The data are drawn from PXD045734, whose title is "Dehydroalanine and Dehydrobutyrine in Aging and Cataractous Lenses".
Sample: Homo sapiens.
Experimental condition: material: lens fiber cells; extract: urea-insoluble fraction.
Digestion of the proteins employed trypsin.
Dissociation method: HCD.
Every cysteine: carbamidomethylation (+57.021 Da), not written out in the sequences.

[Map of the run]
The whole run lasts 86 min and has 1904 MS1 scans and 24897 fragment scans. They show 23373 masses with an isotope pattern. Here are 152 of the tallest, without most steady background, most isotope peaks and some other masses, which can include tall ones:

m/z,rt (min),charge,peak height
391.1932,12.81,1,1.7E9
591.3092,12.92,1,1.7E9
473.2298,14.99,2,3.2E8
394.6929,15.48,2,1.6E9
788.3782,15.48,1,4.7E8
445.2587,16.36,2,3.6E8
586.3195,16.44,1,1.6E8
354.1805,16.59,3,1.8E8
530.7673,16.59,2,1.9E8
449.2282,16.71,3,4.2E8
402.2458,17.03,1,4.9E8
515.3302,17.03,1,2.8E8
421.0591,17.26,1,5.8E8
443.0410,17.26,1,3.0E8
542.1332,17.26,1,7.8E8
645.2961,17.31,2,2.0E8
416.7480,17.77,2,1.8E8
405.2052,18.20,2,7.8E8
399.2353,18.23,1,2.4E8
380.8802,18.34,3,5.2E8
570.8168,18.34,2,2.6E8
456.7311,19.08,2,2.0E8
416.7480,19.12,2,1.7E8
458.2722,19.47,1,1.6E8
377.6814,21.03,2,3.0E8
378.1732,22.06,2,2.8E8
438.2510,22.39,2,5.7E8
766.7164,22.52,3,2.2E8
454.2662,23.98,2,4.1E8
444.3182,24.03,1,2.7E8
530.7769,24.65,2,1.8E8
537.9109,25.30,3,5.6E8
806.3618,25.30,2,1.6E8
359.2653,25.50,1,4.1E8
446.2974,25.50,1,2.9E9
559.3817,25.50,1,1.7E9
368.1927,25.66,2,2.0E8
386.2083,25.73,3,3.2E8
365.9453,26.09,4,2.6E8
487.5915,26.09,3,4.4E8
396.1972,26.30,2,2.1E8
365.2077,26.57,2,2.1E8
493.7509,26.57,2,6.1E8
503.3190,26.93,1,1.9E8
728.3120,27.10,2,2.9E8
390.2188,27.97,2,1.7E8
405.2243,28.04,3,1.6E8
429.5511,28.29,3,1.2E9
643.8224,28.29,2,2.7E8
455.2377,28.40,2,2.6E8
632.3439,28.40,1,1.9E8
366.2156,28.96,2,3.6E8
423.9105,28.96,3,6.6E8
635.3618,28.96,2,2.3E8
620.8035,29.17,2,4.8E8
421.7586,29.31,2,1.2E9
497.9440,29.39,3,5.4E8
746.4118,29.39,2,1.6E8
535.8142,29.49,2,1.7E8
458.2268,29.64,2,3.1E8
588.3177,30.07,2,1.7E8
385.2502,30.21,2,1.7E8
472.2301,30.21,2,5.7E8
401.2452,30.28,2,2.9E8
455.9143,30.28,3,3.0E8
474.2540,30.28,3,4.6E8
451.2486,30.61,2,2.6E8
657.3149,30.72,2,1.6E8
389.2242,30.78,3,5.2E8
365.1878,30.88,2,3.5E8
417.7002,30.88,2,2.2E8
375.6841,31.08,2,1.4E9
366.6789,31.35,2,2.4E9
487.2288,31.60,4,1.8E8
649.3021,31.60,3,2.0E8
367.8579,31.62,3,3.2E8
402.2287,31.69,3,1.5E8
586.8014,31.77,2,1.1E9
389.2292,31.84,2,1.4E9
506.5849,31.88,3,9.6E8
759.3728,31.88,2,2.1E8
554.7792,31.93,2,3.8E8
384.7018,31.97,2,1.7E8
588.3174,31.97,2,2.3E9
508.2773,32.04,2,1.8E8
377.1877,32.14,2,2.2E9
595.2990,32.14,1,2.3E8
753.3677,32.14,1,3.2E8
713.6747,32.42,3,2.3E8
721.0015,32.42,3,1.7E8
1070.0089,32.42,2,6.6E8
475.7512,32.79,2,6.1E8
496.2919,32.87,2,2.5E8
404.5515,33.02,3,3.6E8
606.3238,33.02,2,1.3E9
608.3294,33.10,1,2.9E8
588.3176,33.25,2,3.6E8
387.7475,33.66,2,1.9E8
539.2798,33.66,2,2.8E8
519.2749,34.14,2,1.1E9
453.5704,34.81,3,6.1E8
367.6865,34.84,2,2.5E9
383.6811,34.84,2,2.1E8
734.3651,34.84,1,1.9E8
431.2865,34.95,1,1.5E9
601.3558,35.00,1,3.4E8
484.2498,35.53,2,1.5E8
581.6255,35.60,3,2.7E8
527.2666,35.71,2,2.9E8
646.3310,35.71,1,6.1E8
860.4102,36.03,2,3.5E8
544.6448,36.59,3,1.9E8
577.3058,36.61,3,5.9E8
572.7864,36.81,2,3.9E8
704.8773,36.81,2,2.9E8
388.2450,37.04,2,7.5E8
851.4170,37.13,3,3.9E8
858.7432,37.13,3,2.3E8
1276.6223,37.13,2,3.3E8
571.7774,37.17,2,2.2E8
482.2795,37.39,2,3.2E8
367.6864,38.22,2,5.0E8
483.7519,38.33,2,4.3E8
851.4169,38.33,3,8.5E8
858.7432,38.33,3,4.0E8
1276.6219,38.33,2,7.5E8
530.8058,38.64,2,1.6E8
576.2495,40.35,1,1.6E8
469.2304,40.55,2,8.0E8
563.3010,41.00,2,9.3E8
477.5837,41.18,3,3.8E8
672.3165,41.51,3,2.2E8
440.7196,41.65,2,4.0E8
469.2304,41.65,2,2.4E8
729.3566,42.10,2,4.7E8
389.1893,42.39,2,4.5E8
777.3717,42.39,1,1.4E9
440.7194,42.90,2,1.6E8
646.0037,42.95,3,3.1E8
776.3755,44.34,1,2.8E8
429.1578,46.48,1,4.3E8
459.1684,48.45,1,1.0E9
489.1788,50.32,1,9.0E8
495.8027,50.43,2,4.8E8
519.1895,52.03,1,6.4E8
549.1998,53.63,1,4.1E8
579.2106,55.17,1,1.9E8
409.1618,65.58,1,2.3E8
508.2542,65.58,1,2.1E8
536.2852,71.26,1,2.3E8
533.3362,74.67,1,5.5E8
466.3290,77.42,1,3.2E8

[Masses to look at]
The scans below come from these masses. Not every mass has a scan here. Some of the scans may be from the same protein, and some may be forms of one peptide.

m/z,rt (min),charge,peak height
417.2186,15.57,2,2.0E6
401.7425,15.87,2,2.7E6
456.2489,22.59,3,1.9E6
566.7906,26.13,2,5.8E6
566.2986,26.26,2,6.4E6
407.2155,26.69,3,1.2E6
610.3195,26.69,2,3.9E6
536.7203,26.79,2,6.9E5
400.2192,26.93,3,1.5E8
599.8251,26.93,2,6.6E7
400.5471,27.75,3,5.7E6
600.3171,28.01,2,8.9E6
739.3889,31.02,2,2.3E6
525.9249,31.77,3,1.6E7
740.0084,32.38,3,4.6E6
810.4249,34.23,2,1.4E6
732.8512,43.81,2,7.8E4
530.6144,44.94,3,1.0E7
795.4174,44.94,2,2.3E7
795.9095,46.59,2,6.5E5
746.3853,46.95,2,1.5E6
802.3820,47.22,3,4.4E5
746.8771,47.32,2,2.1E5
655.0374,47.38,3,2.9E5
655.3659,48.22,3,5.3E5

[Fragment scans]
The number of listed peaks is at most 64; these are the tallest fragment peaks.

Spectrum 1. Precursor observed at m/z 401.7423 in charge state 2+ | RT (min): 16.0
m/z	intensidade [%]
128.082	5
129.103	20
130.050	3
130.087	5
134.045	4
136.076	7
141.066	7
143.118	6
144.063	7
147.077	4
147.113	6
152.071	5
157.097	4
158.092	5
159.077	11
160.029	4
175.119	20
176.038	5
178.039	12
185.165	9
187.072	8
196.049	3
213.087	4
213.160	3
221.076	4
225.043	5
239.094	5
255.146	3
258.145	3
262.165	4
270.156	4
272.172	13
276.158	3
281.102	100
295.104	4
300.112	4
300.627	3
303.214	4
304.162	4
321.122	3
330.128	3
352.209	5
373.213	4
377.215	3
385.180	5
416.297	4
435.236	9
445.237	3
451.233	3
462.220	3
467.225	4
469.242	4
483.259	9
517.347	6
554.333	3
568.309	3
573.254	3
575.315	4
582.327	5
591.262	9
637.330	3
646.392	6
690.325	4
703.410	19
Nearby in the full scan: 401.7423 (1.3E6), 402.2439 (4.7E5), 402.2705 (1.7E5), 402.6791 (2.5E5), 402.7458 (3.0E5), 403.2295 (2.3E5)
Peak assignments:
| m/z | ion |
|---|---|
| 147.11 | y1 |
| 303.21 | y2 |
| 416.30 | y3 |
| 517.35 | y4 |
| 646.39 | y5 |
| 703.41 | y6 |
| 352.21 | y6++ |
| 157.10 | b2 |
| 130.09 | y1-NH3 |
| 129.10 | a2 |
| 258.15 | a3 |
Best match: VGETIRK (99%)

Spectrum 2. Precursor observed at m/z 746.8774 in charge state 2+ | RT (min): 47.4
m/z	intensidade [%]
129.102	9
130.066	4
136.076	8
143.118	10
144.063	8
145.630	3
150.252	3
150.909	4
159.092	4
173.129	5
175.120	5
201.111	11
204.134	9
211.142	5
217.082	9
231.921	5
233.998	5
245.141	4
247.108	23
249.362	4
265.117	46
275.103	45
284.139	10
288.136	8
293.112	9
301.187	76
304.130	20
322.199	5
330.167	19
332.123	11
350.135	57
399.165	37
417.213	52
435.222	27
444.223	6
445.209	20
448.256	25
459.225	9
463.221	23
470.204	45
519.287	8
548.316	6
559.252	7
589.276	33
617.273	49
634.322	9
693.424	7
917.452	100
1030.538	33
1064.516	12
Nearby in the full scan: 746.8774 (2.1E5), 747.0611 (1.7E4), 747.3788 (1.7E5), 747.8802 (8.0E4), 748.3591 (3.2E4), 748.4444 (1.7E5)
Peak assignments:
| m/z | ion |
|---|---|
| 204.13 | y2 |
| 301.19 | y3 |
| 448.26 | y4 |
| 519.29 | y5 |
| 634.32 | y6 |
| 917.45 | y8 |
| 459.23 | y8++ |
| 1030.54 | y9 |
| 293.11 | b2 |
| 350.14 | b3 |
| 463.22 | b4 |
| 129.10 | y1-H2O |
| 275.10 | b2-H2O |
| 332.12 | b3-H2O |
| 445.21 | b4-H2O |
| 265.12 | a2 |
| 435.22 | a4 |
| 284.14 | int(PW) |
| 399.17 | int(PWN(+0.98)) |
| 470.20 | int(PWN(+0.98)A) |
| 617.27 | int(PWN(+0.98)AF) |
| 136.08 | Imm-Y |
| 159.09 | Imm-W |
Best match: Q(+0.98)YGIIPWN(+0.98)AFPGK (99%)

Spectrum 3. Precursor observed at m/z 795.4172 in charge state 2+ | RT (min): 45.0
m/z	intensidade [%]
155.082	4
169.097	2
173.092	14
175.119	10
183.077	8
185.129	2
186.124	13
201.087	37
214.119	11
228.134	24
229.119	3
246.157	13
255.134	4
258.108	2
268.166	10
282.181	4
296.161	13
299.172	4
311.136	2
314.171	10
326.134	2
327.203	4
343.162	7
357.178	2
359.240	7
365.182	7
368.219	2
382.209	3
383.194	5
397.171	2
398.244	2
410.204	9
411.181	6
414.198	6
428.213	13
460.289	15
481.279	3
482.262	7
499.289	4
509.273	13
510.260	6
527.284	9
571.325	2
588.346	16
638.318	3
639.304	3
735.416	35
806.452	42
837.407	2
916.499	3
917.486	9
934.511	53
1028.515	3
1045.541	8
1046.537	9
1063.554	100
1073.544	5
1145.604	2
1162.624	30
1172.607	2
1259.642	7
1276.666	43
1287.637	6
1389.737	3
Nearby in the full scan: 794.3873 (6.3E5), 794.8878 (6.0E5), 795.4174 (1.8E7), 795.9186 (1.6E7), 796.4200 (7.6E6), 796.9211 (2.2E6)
Peak assignments:
| m/z | ion |
|---|---|
| 175.12 | y1 |
| 246.16 | y2 |
| 359.24 | y3 |
| 460.29 | y4 |
| 588.35 | y5 |
| 735.42 | y6 |
| 806.45 | y7 |
| 934.51 | y8 |
| 1063.55 | y9 |
| 1162.62 | y10 |
| 1276.67 | y11 |
| 1389.74 | y12 |
| 201.09 | b2 |
| 314.17 | b3 |
| 428.21 | b4 |
| 527.28 | b5 |
| 571.33 | y5-NH3 |
| 916.50 | y8-H2O |
| 917.49 | y8-NH3 |
| 1045.54 | y9-H2O |
| 1046.54 | y9-NH3 |
| 1145.60 | y10-NH3 |
| 1259.64 | y11-NH3 |
| 183.08 | b2-H2O |
| 296.16 | b3-H2O |
| 410.20 | b4-H2O |
| 509.27 | b5-H2O |
| 510.26 | b5-NH3 |
| 638.32 | b6-H2O |
| 639.30 | b6-NH3 |
| 837.41 | b8-H2O |
| 173.09 | a2 |
| 499.29 | a5 |
| 185.13 | int(AI) |
| 186.12 | int(NV-CO) |
| 214.12 | int(NV) |
| 228.13 | int(IN) |
| 229.12 | int(VE) |
| 258.11 | int(EQ) |
| 299.17 | int(AIN) |
| 327.20 | int(INV) |
| 343.16 | int(NVE) |
| 357.18 | int(VEQ) |
Best match: EAINVEQAFQTIAR (99%)

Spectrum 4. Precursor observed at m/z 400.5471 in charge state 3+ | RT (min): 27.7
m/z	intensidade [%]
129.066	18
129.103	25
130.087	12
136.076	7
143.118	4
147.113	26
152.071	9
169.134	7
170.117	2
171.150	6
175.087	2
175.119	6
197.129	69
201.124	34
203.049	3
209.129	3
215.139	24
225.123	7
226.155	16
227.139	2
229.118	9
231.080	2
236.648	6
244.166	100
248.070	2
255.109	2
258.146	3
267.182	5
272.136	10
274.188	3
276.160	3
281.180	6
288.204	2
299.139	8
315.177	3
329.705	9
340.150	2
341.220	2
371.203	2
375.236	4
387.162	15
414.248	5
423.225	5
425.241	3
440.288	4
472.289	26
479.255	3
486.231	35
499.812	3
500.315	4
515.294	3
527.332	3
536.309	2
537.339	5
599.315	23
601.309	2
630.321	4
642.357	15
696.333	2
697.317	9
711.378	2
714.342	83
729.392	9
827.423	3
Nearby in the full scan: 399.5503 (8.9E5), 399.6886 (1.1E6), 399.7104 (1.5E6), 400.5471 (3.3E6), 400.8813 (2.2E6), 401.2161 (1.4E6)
Peak assignments:
| m/z | ion |
|---|---|
| 147.11 | y1 |
| 244.17 | y2 |
| 515.29 | y4 |
| 630.32 | y5 |
| 729.39 | y6 |
| 479.26 | y8++ |
| 129.10 | y1-H2O |
| 130.09 | y1-NH3 |
| 226.16 | y2-H2O |
| 227.14 | y2-NH3 |
| 711.38 | y6-H2O |
| 225.12 | b2-H2O |
| 340.15 | b3-H2O |
| 215.14 | a2 |
| 371.20 | int(VN(+0.98)R) |
| 387.16 | int(N(+0.98)RD) |
| 486.23 | int(VN(+0.98)RD) |
Best match: EIDLVN(+0.98)RDPK (98%)

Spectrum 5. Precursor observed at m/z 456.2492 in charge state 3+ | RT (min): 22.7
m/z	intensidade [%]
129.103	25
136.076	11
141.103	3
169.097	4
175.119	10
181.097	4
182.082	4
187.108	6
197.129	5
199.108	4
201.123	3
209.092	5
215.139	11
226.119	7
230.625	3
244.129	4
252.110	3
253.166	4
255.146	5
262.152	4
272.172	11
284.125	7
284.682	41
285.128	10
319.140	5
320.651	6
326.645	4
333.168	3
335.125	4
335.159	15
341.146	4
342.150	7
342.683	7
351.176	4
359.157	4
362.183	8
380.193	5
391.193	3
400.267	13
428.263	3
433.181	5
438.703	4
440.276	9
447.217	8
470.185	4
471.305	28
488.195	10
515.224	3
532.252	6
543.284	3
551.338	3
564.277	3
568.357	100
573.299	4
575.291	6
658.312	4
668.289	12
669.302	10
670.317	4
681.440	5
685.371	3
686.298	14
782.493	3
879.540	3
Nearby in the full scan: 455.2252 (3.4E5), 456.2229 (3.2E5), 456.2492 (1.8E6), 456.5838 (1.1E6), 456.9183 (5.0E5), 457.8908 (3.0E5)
Peak assignments:
| m/z | ion |
|---|---|
| 175.12 | y1 |
| 272.17 | y2 |
| 400.27 | y3 |
| 471.31 | y4 |
| 568.36 | y5 |
| 284.68 | y5++ |
| 681.44 | y6 |
| 782.49 | y7 |
| 879.54 | y8 |
| 440.28 | y8++ |
| 244.13 | b2 |
| 359.16 | b3 |
| 488.20 | b4 |
| 686.30 | b6 |
| 255.15 | y2-NH3 |
| 226.12 | b2-H2O |
| 341.15 | b3-H2O |
| 470.19 | b4-H2O |
| 284.13 | b5-H2O++ |
| 668.29 | b6-H2O |
| 391.19 | b7-H2O++ |
| 141.10 | int(PA-CO) |
| 169.10 | int(PA) |
| 181.10 | int(PT-H2O) |
| 197.13 | int(TL-H2O) |
| 199.11 | int(PT) |
| 215.14 | int(TL) |
Best match: DKDEPTLPAKPR (99%)

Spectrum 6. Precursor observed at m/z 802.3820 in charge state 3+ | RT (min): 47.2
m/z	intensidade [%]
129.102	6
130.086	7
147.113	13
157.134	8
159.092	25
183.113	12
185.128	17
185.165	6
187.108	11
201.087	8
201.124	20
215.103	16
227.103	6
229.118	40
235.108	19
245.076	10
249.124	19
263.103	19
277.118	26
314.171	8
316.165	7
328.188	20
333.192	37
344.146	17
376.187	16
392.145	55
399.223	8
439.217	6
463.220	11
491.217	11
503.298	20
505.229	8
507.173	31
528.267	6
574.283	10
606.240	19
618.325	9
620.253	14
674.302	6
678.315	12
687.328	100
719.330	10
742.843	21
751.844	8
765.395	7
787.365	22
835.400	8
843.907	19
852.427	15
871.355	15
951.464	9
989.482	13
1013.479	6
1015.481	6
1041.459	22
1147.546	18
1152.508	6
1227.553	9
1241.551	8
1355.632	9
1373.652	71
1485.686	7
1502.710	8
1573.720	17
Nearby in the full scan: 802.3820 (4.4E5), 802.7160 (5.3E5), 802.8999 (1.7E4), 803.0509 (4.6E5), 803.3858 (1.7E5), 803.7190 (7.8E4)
Peak assignments:
| m/z | ion |
|---|---|
| 147.11 | y1 |
| 333.19 | y2 |
| 503.30 | y4 |
| 618.33 | y5 |
| 765.40 | y6 |
| 852.43 | y7 |
| 989.48 | y8 |
| 1147.55 | y10 |
| 574.28 | y10++ |
| 1373.65 | y12 |
| 687.33 | y12++ |
| 1502.71 | y13 |
| 751.84 | y13++ |
| 1573.72 | y14 |
| 787.37 | y14++ |
| 843.91 | y15++ |
| 1015.48 | y18++ |
| 229.12 | b2 |
| 376.19 | b3 |
| 505.23 | b4 |
| 620.25 | b5 |
| 719.33 | b6 |
| 129.10 | y1-H2O |
| 130.09 | y1-NH3 |
| 316.17 | y2-NH3 |
| 835.40 | y7-NH3 |
| 1355.63 | y12-H2O |
| 678.32 | y12-H2O++ |
| 1485.69 | y13-NH3 |
| 742.84 | y13-H2O++ |
| 201.12 | a2 |
| 157.13 | int(IA-CO) |
| 185.13 | int(IA) |
| 187.11 | int(DV-CO) |
| 201.09 | int(AE) |
| 215.10 | int(DV) |
| 227.10 | int(EP) |
| 235.11 | int(SF) |
| 245.08 | int(ED) |
| 249.12 | int(FE-CO) |
| 263.10 | int(DF) |
| 277.12 | int(FE) |
| 314.17 | int(IAE) |
| 328.19 | int(DVI) |
| 344.15 | int(EDV) |
| 392.15 | int(DFE) |
| 399.22 | int(DVIA) |
| 491.22 | int(FEDV) |
| 507.17 | int(DFED) |
| 159.09 | Imm-W |
Best match: IDFEDVIAEPEGTHSFDGIWK (99%)

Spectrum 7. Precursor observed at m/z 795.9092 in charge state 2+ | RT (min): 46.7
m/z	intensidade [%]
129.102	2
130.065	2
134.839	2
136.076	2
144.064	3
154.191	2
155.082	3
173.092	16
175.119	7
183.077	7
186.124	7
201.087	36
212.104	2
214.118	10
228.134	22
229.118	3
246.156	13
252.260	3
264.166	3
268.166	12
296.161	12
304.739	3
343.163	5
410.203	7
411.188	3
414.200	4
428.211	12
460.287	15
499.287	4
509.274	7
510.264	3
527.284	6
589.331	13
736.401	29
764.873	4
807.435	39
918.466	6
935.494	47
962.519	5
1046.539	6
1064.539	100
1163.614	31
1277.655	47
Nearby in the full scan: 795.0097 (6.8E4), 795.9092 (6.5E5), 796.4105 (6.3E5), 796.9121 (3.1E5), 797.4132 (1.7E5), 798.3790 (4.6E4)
Against scan 3, this peptide measures about 0.98 Da heavier. The peaks in common include scan 3's b2, b4, b5, y1, y2 and y4. Shifted by that mass: that scan's y5 to 589.33, y6 to 736.40, y7 to 807.44, y8 to 935.49, y9 to 1064.54.
Peak assignments:
| m/z | ion |
|---|---|
| 175.12 | y1 |
| 246.16 | y2 |
| 460.29 | y4 |
| 589.33 | y5 |
| 736.40 | y6 |
| 807.44 | y7 |
| 935.49 | y8 |
| 1064.54 | y9 |
| 1163.61 | y10 |
| 1277.66 | y11 |
| 201.09 | b2 |
| 428.21 | b4 |
| 527.28 | b5 |
| 918.47 | y8-NH3 |
| 1046.54 | y9-H2O |
| 183.08 | b2-H2O |
| 296.16 | b3-H2O |
| 410.20 | b4-H2O |
| 411.19 | b4-NH3 |
| 509.27 | b5-H2O |
| 173.09 | a2 |
| 499.29 | a5 |
| 186.12 | int(NV-CO) |
| 214.12 | int(NV) |
| 228.13 | int(IN) |
| 229.12 | int(VE) |
| 343.16 | int(NVE) |
Best match: EAINVEQAFQ(+0.98)TIAR (99%)

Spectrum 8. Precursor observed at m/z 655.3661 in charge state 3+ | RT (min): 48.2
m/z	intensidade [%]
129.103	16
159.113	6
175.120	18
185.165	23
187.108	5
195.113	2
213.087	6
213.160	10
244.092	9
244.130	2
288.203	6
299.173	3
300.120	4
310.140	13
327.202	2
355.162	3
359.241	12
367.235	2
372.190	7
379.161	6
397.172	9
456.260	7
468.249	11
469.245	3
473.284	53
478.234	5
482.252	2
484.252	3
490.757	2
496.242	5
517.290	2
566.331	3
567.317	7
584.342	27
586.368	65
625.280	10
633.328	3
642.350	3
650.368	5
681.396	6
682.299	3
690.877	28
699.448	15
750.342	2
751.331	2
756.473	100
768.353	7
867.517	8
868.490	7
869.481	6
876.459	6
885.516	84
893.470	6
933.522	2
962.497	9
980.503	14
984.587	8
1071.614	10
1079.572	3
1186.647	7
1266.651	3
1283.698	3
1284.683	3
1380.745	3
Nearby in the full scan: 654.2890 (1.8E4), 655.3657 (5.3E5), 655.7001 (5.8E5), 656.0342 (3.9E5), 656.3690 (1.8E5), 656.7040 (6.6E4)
Peak assignments:
| m/z | ion |
|---|---|
| 175.12 | y1 |
| 288.20 | y2 |
| 359.24 | y3 |
| 473.28 | y4 |
| 586.37 | y5 |
| 699.45 | y6 |
| 756.47 | y7 |
| 885.52 | y8 |
| 984.59 | y9 |
| 1071.61 | y10 |
| 1186.65 | y11 |
| 1283.70 | y12 |
| 642.35 | y12++ |
| 1380.75 | y13 |
| 690.88 | y13++ |
| 876.46 | y16++ |
| 213.16 | b2 |
| 584.34 | b5 |
| 681.40 | b6 |
| 893.47 | b8 |
| 980.50 | b9 |
| 490.76 | b9++ |
| 1079.57 | b10 |
| 633.33 | b12++ |
| 456.26 | y4-NH3 |
| 867.52 | y8-H2O |
| 868.49 | y8-NH3 |
| 1266.65 | y12-NH3 |
| 566.33 | b5-H2O |
| 567.32 | b5-NH3 |
| 962.50 | b9-H2O |
| 185.17 | a2 |
| 159.11 | int(SV-CO) |
| 187.11 | int(SV) |
| 195.11 | int(PP) |
| 213.09 | int(PN(+0.98)) |
| 244.09 | int(DQ) |
| 244.13 | int(KD) |
| 299.17 | int(LNA) |
| 300.12 | int(PN(+0.98)S) |
| 310.14 | int(PPN(+0.98)) |
| 372.19 | int(KDQ) |
| 397.17 | int(PPN(+0.98)S) |
| 496.24 | int(PPN(+0.98)SV) |
| 625.28 | int(PPN(+0.98)SVE) |
Best match: VLKDQPPN(+0.98)SVEGLLNALR (99%)

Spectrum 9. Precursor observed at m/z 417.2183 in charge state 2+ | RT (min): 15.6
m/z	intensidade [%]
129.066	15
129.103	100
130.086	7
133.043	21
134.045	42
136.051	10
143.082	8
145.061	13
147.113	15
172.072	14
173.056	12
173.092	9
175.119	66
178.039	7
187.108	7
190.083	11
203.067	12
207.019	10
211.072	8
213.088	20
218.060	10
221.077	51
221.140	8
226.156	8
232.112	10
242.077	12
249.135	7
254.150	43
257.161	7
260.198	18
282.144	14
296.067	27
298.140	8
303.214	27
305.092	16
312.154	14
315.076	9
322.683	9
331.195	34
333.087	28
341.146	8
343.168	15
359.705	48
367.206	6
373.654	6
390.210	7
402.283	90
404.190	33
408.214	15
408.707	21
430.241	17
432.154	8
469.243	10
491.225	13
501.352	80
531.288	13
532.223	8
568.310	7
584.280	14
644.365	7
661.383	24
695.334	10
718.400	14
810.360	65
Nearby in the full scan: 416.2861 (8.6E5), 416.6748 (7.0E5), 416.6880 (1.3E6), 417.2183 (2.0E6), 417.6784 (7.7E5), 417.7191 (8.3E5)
Peak assignments:
| m/z | ion |
|---|---|
| 175.12 | y1 |
| 303.21 | y2 |
| 402.28 | y3 |
| 501.35 | y4 |
| 661.38 | y5 |
| 331.20 | y5++ |
| 718.40 | y6 |
| 359.71 | y6++ |
| 173.06 | b2 |
| 333.09 | b3 |
| 432.15 | b4 |
| 322.68 | y5-NH3++ |
| 315.08 | b3-H2O |
| 145.06 | a2 |
| 305.09 | a3 |
| 408.21 | precursor-H2O++ |
| 408.71 | precursor-NH3++ |
| 133.04 | Imm-C(cam) |
Best match: N(+0.98)GCVVKR (99%)

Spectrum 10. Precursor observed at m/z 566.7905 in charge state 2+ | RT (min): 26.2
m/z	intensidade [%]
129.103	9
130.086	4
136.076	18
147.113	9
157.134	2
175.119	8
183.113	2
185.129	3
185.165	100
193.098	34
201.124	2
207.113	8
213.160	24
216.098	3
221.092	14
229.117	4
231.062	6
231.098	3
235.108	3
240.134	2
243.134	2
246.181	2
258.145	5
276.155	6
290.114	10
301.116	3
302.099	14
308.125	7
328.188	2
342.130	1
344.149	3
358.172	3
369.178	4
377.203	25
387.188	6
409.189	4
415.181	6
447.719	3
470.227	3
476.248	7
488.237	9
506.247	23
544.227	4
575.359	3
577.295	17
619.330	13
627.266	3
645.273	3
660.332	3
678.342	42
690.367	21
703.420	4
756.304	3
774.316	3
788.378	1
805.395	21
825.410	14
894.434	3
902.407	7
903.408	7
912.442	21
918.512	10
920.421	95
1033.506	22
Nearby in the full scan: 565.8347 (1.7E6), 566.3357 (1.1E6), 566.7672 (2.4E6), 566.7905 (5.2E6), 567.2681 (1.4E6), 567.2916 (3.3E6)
Peak assignments:
| m/z | ion |
|---|---|
| 147.11 | y1 |
| 276.16 | y2 |
| 377.20 | y3 |
| 506.25 | y4 |
| 619.33 | y5 |
| 690.37 | y6 |
| 805.40 | y7 |
| 920.42 | y8 |
| 1033.51 | y9 |
| 213.16 | b2 |
| 328.19 | b3 |
| 129.10 | y1-H2O |
| 130.09 | y1-NH3 |
| 258.15 | y2-H2O |
| 488.24 | y4-H2O |
| 902.41 | y8-H2O |
| 185.17 | a2 |
| 157.13 | int(AI-CO) |
| 185.13 | int(AI) |
| 201.12 | int(LD-CO) |
| 229.12 | int(LD) |
| 231.06 | int(DN(+0.98)) |
| 231.10 | int(ET) |
| 243.13 | int(IE) |
| 302.10 | int(DN(+0.98)A) |
| 344.15 | int(LDN(+0.98)) |
| 415.18 | int(LDN(+0.98)A) |
| 903.41 | y8-H2O isotope |
Best match: VLDN(+0.98)AIETEK (99%)

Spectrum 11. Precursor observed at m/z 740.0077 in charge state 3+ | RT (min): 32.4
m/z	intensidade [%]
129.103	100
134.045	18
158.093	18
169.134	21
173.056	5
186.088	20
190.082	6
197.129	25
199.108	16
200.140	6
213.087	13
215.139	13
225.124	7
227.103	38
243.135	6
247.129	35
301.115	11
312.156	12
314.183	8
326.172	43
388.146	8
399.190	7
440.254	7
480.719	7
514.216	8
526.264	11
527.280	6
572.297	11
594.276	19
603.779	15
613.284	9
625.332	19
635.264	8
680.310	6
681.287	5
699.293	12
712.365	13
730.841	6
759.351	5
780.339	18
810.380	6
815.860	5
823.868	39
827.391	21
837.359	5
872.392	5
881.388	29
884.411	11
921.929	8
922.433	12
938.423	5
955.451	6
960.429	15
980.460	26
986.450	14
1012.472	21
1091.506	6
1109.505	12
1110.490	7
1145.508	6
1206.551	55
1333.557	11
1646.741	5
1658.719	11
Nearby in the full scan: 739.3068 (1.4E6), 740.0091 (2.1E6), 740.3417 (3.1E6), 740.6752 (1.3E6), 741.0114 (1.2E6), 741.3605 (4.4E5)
Peak assignments: no ion series assigned
Best match: unknown

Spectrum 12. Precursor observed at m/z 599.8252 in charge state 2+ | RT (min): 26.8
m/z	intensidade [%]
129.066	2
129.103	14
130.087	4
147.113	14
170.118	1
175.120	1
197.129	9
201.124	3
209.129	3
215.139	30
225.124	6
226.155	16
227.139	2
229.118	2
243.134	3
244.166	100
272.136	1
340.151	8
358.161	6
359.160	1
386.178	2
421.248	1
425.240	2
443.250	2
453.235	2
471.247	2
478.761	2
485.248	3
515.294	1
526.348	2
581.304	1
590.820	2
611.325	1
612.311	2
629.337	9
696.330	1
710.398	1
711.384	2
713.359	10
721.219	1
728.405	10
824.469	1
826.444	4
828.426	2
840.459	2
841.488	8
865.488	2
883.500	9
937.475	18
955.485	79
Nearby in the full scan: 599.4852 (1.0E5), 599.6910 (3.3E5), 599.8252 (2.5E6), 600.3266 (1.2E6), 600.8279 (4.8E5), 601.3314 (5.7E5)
Against scan 4, the neutral mass is about 0.98 Da lighter. The peaks in common include that scan's y1, y2 and y4. Shifted by that mass, divided by the ion's charge: that scan's y5 to 629.34, y6 to 728.41, y8++ to 478.76.
Peak assignments:
| m/z | ion |
|---|---|
| 147.11 | y1 |
| 244.17 | y2 |
| 515.29 | y4 |
| 629.34 | y5 |
| 728.41 | y6 |
| 841.49 | y7 |
| 421.25 | y7++ |
| 478.76 | y8++ |
| 243.13 | b2 |
| 358.16 | b3 |
| 471.25 | b4 |
| 840.46 | b7 |
| 955.49 | b8 |
| 129.10 | y1-H2O |
| 130.09 | y1-NH3 |
| 226.16 | y2-H2O |
| 227.14 | y2-NH3 |
| 611.33 | y5-H2O |
| 612.31 | y5-NH3 |
| 710.40 | y6-H2O |
| 711.38 | y6-NH3 |
| 824.47 | y7-NH3 |
| 225.12 | b2-H2O |
| 340.15 | b3-H2O |
| 453.24 | b4-H2O |
| 937.48 | b8-H2O |
| 215.14 | a2 |
| 443.25 | a4 |
| 590.82 | precursor-H2O++ |
| 201.12 | int(ID-CO) |
| 229.12 | int(ID) |
| 272.14 | int(RD) |
| 386.18 | int(NRD) |
| 485.25 | int(VNRD) |
Best match: EIDLVNRDPK (99%)

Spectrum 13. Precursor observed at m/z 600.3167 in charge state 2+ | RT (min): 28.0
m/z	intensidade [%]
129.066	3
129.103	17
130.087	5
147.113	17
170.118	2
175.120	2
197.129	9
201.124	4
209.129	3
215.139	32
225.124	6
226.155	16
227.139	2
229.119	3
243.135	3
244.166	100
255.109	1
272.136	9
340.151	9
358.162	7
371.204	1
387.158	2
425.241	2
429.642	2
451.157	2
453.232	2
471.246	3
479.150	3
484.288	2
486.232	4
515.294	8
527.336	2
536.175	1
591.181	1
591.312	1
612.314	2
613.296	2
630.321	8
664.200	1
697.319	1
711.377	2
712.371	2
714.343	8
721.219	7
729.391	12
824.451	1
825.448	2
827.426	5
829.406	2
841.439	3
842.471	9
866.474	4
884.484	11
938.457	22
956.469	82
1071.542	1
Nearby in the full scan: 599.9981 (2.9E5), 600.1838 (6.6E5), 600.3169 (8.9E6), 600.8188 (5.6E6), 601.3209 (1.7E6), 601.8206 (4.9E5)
The same neutral mass as scan 4, at another charge and at about the same time. Recurring here: that scan's y1, y2, y4, y5 and y6.
Peak assignments:
| m/z | ion |
|---|---|
| 147.11 | y1 |
| 244.17 | y2 |
| 515.29 | y4 |
| 630.32 | y5 |
| 729.39 | y6 |
| 842.47 | y7 |
| 243.14 | b2 |
| 358.16 | b3 |
| 471.25 | b4 |
| 841.44 | b7 |
| 956.47 | b8 |
| 129.10 | y1-H2O |
| 130.09 | y1-NH3 |
| 226.16 | y2-H2O |
| 227.14 | y2-NH3 |
| 612.31 | y5-H2O |
| 613.30 | y5-NH3 |
| 711.38 | y6-H2O |
| 825.45 | y7-NH3 |
| 225.12 | b2-H2O |
| 340.15 | b3-H2O |
| 453.23 | b4-H2O |
| 938.46 | b8-H2O |
| 215.14 | a2 |
| 591.31 | precursor-H2O++ |
| 201.12 | int(ID-CO) |
| 229.12 | int(ID) |
| 272.14 | int(N(+0.98)R) |
| 371.20 | int(VN(+0.98)R) |
| 484.29 | int(LVN(+0.98)R) |
| 486.23 | int(VN(+0.98)RD) |
Best match: EIDLVN(+0.98)RDPK (99%)

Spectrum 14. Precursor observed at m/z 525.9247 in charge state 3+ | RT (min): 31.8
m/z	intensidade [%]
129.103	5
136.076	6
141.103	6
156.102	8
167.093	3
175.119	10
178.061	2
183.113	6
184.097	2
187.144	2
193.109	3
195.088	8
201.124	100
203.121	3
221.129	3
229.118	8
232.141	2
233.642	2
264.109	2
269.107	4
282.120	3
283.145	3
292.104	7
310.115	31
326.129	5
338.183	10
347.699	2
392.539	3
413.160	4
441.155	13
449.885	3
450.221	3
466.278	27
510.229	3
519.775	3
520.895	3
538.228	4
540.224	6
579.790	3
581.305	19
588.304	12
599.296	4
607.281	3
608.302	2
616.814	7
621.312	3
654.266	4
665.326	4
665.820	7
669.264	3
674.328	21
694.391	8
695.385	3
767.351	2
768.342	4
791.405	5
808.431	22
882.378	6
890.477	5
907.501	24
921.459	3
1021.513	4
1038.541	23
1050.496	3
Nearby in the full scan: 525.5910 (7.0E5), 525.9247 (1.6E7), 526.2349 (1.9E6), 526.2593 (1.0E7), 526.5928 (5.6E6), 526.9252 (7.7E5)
Peak assignments:
| m/z | ion |
|---|---|
| 175.12 | y1 |
| 338.18 | y2 |
| 466.28 | y3 |
| 233.64 | y3++ |
| 581.31 | y4 |
| 694.39 | y5 |
| 347.70 | y5++ |
| 808.43 | y6 |
| 907.50 | y7 |
| 1038.54 | y8 |
| 519.78 | y8++ |
| 588.30 | y9++ |
| 616.81 | y10++ |
| 674.33 | y11++ |
| 449.89 | y11+++ |
| 229.12 | b2 |
| 538.23 | b5 |
| 669.26 | b6 |
| 768.34 | b7 |
| 882.38 | b8 |
| 791.41 | y6-NH3 |
| 890.48 | y7-NH3 |
| 1021.51 | y8-NH3 |
| 579.79 | y9-NH3++ |
| 608.30 | y10-NH3++ |
| 665.33 | y11-H2O++ |
| 665.82 | y11-NH3++ |
| 201.12 | a2 |
| 510.23 | a5 |
| 167.09 | int(GH-CO) |
| 195.09 | int(GH) |
| 269.11 | int(HM) |
| 310.12 | int(DGH) |
| 326.13 | int(GHM) |
| 441.16 | int(DGHM) |
| 136.08 | Imm-Y |
| 450.22 | y11+++ isotope |
Best match: DIDGHMVNLDKYR (99%)

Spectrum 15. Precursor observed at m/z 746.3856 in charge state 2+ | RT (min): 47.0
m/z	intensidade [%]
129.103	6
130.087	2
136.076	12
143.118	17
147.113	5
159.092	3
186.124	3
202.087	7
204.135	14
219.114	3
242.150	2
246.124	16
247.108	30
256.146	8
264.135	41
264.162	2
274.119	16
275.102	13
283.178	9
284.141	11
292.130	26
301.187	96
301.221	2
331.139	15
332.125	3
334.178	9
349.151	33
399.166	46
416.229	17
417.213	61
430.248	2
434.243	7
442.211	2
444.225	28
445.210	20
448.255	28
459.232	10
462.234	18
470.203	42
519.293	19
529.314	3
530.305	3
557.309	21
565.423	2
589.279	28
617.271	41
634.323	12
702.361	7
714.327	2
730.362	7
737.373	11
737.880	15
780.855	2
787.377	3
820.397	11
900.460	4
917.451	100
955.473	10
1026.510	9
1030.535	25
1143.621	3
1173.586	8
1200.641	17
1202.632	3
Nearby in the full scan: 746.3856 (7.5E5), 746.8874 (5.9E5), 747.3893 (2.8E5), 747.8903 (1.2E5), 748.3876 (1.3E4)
Compared with scan 2, this peptide measures about 0.98 Da lighter. The peaks in common include that scan's y2, y3, y4, y5, y6, y8, y8++ and y9. Shifted by that mass: that scan's b2 to 292.13, b3 to 349.15, b4 to 462.23.
Peak assignments:
| m/z | ion |
|---|---|
| 147.11 | y1 |
| 204.14 | y2 |
| 301.19 | y3 |
| 448.26 | y4 |
| 519.29 | y5 |
| 634.32 | y6 |
| 820.40 | y7 |
| 917.45 | y8 |
| 459.23 | y8++ |
| 1030.54 | y9 |
| 1143.62 | y10 |
| 1200.64 | y11 |
| 292.13 | b2 |
| 349.15 | b3 |
| 462.23 | b4 |
| 129.10 | y1-H2O |
| 130.09 | y1-NH3 |
| 186.12 | y2-H2O |
| 283.18 | y3-H2O |
| 430.25 | y4-H2O |
| 274.12 | b2-H2O |
| 275.10 | b2-NH3 |
| 331.14 | b3-H2O |
| 332.13 | b3-NH3 |
| 444.23 | b4-H2O |
| 445.21 | b4-NH3 |
| 557.31 | b5-H2O |
| 955.47 | b8-H2O |
| 1026.51 | b9-H2O |
| 264.14 | a2 |
| 434.24 | a4 |
| 737.37 | precursor-H2O++ |
| 219.11 | int(AF) |
| 256.15 | int(PW-CO) |
| 284.14 | int(PW) |
| 334.18 | int(YGI) |
| 399.17 | int(PWN(+0.98)) |
| 470.20 | int(PWN(+0.98)A) |
| 617.27 | int(PWN(+0.98)AF) |
| 714.33 | int(PWN(+0.98)AFP) |
| 136.08 | Imm-Y |
| 159.09 | Imm-W |
| 737.88 | precursor-H2O++ isotope |
Best match: QYGIIPWN(+0.98)AFPGK (99%)

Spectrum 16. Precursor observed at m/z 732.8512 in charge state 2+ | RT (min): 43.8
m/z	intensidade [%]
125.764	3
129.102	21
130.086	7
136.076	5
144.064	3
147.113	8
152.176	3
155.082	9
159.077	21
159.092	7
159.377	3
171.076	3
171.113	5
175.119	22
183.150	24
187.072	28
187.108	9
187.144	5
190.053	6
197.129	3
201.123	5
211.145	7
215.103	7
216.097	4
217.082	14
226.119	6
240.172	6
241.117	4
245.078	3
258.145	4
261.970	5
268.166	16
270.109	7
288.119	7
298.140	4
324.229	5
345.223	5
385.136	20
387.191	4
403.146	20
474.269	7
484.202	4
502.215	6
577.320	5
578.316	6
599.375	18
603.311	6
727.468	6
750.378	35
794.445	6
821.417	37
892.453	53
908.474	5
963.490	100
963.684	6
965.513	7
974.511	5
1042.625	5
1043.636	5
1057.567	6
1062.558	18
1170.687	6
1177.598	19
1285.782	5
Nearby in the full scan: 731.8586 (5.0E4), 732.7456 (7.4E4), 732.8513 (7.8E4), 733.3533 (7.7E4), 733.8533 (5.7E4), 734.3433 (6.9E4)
Peak assignments:
| m/z | ion |
|---|---|
| 175.12 | y1 |
| 345.22 | y3 |
| 474.27 | y4 |
| 603.31 | y5 |
| 750.38 | y6 |
| 821.42 | y7 |
| 892.45 | y8 |
| 963.49 | y9 |
| 1062.56 | y10 |
| 187.07 | b2 |
| 288.12 | b3 |
| 403.15 | b4 |
| 502.22 | b5 |
| 270.11 | b3-H2O |
| 385.14 | b4-H2O |
| 484.20 | b5-H2O |
| 159.08 | a2 |
| 171.11 | int(VA) |
| 187.11 | int(N(+0.98)V-CO) |
| 215.10 | int(N(+0.98)V) |
| 217.08 | int(TN(+0.98)) |
| 387.19 | int(ATN(+0.98)V) |
Best match: DATN(+0.98)VAAAFEEAVR (99%)

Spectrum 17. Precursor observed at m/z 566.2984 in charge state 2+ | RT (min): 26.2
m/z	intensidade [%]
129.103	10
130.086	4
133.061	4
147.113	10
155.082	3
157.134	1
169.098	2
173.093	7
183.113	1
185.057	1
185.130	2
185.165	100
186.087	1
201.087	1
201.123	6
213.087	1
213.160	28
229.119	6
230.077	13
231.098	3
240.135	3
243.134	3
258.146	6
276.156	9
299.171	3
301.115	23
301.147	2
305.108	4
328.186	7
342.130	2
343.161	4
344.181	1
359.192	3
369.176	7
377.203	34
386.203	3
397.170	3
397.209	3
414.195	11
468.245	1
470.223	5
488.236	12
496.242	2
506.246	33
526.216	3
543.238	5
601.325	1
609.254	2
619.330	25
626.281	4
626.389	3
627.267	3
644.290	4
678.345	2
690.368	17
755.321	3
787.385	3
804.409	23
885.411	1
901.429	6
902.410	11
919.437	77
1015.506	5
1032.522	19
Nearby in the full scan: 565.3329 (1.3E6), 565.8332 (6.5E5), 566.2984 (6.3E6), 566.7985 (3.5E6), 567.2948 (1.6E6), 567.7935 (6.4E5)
Compared with scan 10, the neutral mass is about 0.98 Da lighter. Shared peaks include that scan's b2, b3, y1, y2, y3, y4, y5 and y6. Shifted by that mass: scan 10's y7 to 804.41, y8 to 919.44, y9 to 1032.52.
Peak assignments:
| m/z | ion |
|---|---|
| 147.11 | y1 |
| 276.16 | y2 |
| 377.20 | y3 |
| 506.25 | y4 |
| 619.33 | y5 |
| 690.37 | y6 |
| 804.41 | y7 |
| 919.44 | y8 |
| 1032.52 | y9 |
| 213.16 | b2 |
| 328.19 | b3 |
| 129.10 | y1-H2O |
| 130.09 | y1-NH3 |
| 258.15 | y2-H2O |
| 359.19 | y3-H2O |
| 488.24 | y4-H2O |
| 601.33 | y5-H2O |
| 787.39 | y7-NH3 |
| 901.43 | y8-H2O |
| 902.41 | y8-NH3 |
| 496.24 | b5-NH3 |
| 185.17 | a2 |
| 157.13 | int(AI-CO) |
| 185.13 | int(AI) |
| 186.09 | int(NA) |
| 201.12 | int(LD-CO) |
| 213.09 | int(ET-H2O) |
| 229.12 | int(LD) |
| 230.08 | int(DN) |
| 231.10 | int(ET) |
| 243.13 | int(IE) |
| 299.17 | int(NAI) |
| 301.12 | int(DNA) |
| 343.16 | int(LDN) |
| 344.18 | int(IET) |
| 414.20 | int(LDNA) |
Best match: VLDNAIETEK (99%)

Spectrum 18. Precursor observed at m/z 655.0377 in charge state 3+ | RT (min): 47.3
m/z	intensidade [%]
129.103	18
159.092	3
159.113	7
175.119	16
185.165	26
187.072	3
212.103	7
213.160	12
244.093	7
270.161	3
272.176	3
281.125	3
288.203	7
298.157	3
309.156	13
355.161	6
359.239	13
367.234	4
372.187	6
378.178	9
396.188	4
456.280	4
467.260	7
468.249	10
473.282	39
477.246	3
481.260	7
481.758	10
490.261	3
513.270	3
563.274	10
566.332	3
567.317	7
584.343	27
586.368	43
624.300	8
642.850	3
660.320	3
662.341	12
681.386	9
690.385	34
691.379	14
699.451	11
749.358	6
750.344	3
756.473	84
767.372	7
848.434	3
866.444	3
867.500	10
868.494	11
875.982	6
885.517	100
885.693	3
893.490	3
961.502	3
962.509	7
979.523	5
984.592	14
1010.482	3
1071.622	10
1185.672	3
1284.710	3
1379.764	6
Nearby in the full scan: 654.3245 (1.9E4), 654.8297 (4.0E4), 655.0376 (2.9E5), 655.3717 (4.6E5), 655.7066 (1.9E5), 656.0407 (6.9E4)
Against scan 8, the neutral mass is about 0.99 Da lighter. Recurring here: scan 8's y3, y4, y5, y6, y7, y8, y9 and y10. Moved by the same mass, divided by the ion's charge: scan 8's b9 to 979.52, b9++ to 490.26, y11 to 1185.67, y13 to 1379.76, y13++ to 690.39.
Peak assignments:
| m/z | ion |
|---|---|
| 175.12 | y1 |
| 288.20 | y2 |
| 359.24 | y3 |
| 473.28 | y4 |
| 586.37 | y5 |
| 699.45 | y6 |
| 756.47 | y7 |
| 885.52 | y8 |
| 984.59 | y9 |
| 1071.62 | y10 |
| 1185.67 | y11 |
| 1379.76 | y13 |
| 690.39 | y13++ |
| 875.98 | y16++ |
| 213.16 | b2 |
| 456.28 | b4 |
| 584.34 | b5 |
| 681.39 | b6 |
| 979.52 | b9 |
| 490.26 | b9++ |
| 867.50 | y8-H2O |
| 868.49 | y8-NH3 |
| 566.33 | b5-H2O |
| 567.32 | b5-NH3 |
| 961.50 | b9-H2O |
| 962.51 | b9-NH3 |
| 481.26 | b9-H2O++ |
| 481.76 | b9-NH3++ |
| 185.17 | a2 |
| 187.07 | int(EG) |
| 212.10 | int(PN) |
| 244.09 | int(DQ) |
| 309.16 | int(PPN) |
| 372.19 | int(KDQ) |
| 396.19 | int(PPNS) |
| 624.30 | int(PPNSVE) |
Best match: VLKDQPPNSVEGLLNALR (99%)

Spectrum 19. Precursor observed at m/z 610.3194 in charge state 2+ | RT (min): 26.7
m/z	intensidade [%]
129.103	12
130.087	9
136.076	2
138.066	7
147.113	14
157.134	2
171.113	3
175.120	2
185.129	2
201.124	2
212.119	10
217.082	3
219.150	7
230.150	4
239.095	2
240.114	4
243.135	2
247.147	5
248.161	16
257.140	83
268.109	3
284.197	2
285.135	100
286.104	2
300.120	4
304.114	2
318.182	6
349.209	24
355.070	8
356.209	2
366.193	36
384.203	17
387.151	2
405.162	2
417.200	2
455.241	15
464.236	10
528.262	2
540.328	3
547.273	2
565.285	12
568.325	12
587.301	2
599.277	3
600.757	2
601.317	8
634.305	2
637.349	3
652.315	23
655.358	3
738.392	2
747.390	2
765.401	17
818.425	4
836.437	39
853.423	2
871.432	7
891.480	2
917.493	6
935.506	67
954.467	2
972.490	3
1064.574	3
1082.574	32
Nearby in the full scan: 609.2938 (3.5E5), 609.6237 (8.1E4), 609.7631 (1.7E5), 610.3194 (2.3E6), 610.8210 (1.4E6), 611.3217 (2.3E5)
Peak assignments:
| m/z | ion |
|---|---|
| 147.11 | y1 |
| 248.16 | y2 |
| 349.21 | y3 |
| 464.24 | y4 |
| 565.29 | y5 |
| 652.32 | y6 |
| 765.40 | y7 |
| 836.44 | y8 |
| 935.51 | y9 |
| 1082.57 | y10 |
| 285.14 | b2 |
| 384.20 | b3 |
| 455.24 | b4 |
| 568.33 | b5 |
| 655.36 | b6 |
| 871.43 | b8 |
| 129.10 | y1-H2O |
| 130.09 | y1-NH3 |
| 230.15 | y2-H2O |
| 547.27 | y5-H2O |
| 634.31 | y6-H2O |
| 747.39 | y7-H2O |
| 818.43 | y8-H2O |
| 917.49 | y9-H2O |
| 366.19 | b3-H2O |
| 637.35 | b6-H2O |
| 738.39 | b7-H2O |
| 853.42 | b8-H2O |
| 954.47 | b9-H2O |
| 528.26 | b10-H2O++ |
| 257.14 | a2 |
| 356.21 | a3 |
| 540.33 | a5 |
| 601.32 | precursor-H2O++ |
| 157.13 | int(AL-CO) |
| 171.11 | int(VA) |
| 185.13 | int(AL) |
| 201.12 | int(LS) |
| 217.08 | int(TN(+0.98)) |
| 284.20 | int(VAL) |
| 286.10 | int(STN(+0.98)-H2O) |
| 304.11 | int(STN(+0.98)) |
| 318.18 | int(FVA) |
| 405.16 | int(STN(+0.98)T) |
| 417.20 | int(LSTN(+0.98)) |
Best match: HFVALSTN(+0.98)TTK (99%)

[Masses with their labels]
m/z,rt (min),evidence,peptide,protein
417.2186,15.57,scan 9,N(+0.98)GCVVKR,GPX4
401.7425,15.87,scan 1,VGETIRK,SLC20A2
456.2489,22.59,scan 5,DKDEPTLPAKPR,SLC24A2
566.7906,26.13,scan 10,VLDN(+0.98)AIETEK,SPTBN1
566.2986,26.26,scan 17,VLDNAIETEK,SPTBN1
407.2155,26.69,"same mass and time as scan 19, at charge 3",HFVALSTN(+0.98)TTK,GPI
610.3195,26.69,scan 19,HFVALSTN(+0.98)TTK,GPI
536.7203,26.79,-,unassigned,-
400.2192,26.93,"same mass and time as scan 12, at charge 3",EIDLVNRDPK,CAV1 (or a close relative)
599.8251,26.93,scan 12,EIDLVNRDPK,CAV1 (or a close relative)
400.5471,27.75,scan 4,EIDLVN(+0.98)RDPK,CAV1 (or a close relative)
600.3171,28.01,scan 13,EIDLVN(+0.98)RDPK,CAV1 (or a close relative)
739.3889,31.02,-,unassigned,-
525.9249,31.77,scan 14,DIDGHMVNLDKYR,GPX4
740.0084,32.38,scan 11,unassigned,-
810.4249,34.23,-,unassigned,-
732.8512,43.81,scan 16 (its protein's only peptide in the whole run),DATN(+0.98)VAAAFEEAVR,RAB9A (rests on one peptide)
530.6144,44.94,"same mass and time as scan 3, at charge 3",EAINVEQAFQTIAR,RAB7A
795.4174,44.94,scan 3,EAINVEQAFQTIAR,RAB7A
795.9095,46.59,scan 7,EAINVEQAFQ(+0.98)TIAR,RAB7A
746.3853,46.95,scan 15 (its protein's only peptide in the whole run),QYGIIPWN(+0.98)AFPGK,GPM6B (or a close relative) (rests on one peptide)
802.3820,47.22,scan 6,IDFEDVIAEPEGTHSFDGIWK,CAV1
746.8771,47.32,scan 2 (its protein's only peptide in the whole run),Q(+0.98)YGIIPWN(+0.98)AFPGK,GPM6B (or a close relative) (rests on one peptide)
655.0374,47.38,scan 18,VLKDQPPNSVEGLLNALR,CYRIB
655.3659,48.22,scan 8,VLKDQPPN(+0.98)SVEGLLNALR,CYRIB

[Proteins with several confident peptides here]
- Scans 4, 6, 12 and 13: 2 peptides of Caveolin-1 (CAV1, Q03135). These scans cover residues 48-57 and 66-86 of its 178 residues. 1 of the peptides could also come from a close relative.
- Scans 9 and 14: 2 peptides of Phospholipid hydroperoxide glutathione peroxidase GPX4 (GPX4, P36969). These scans cover residues 48-60 and 173-179 of its 197 residues.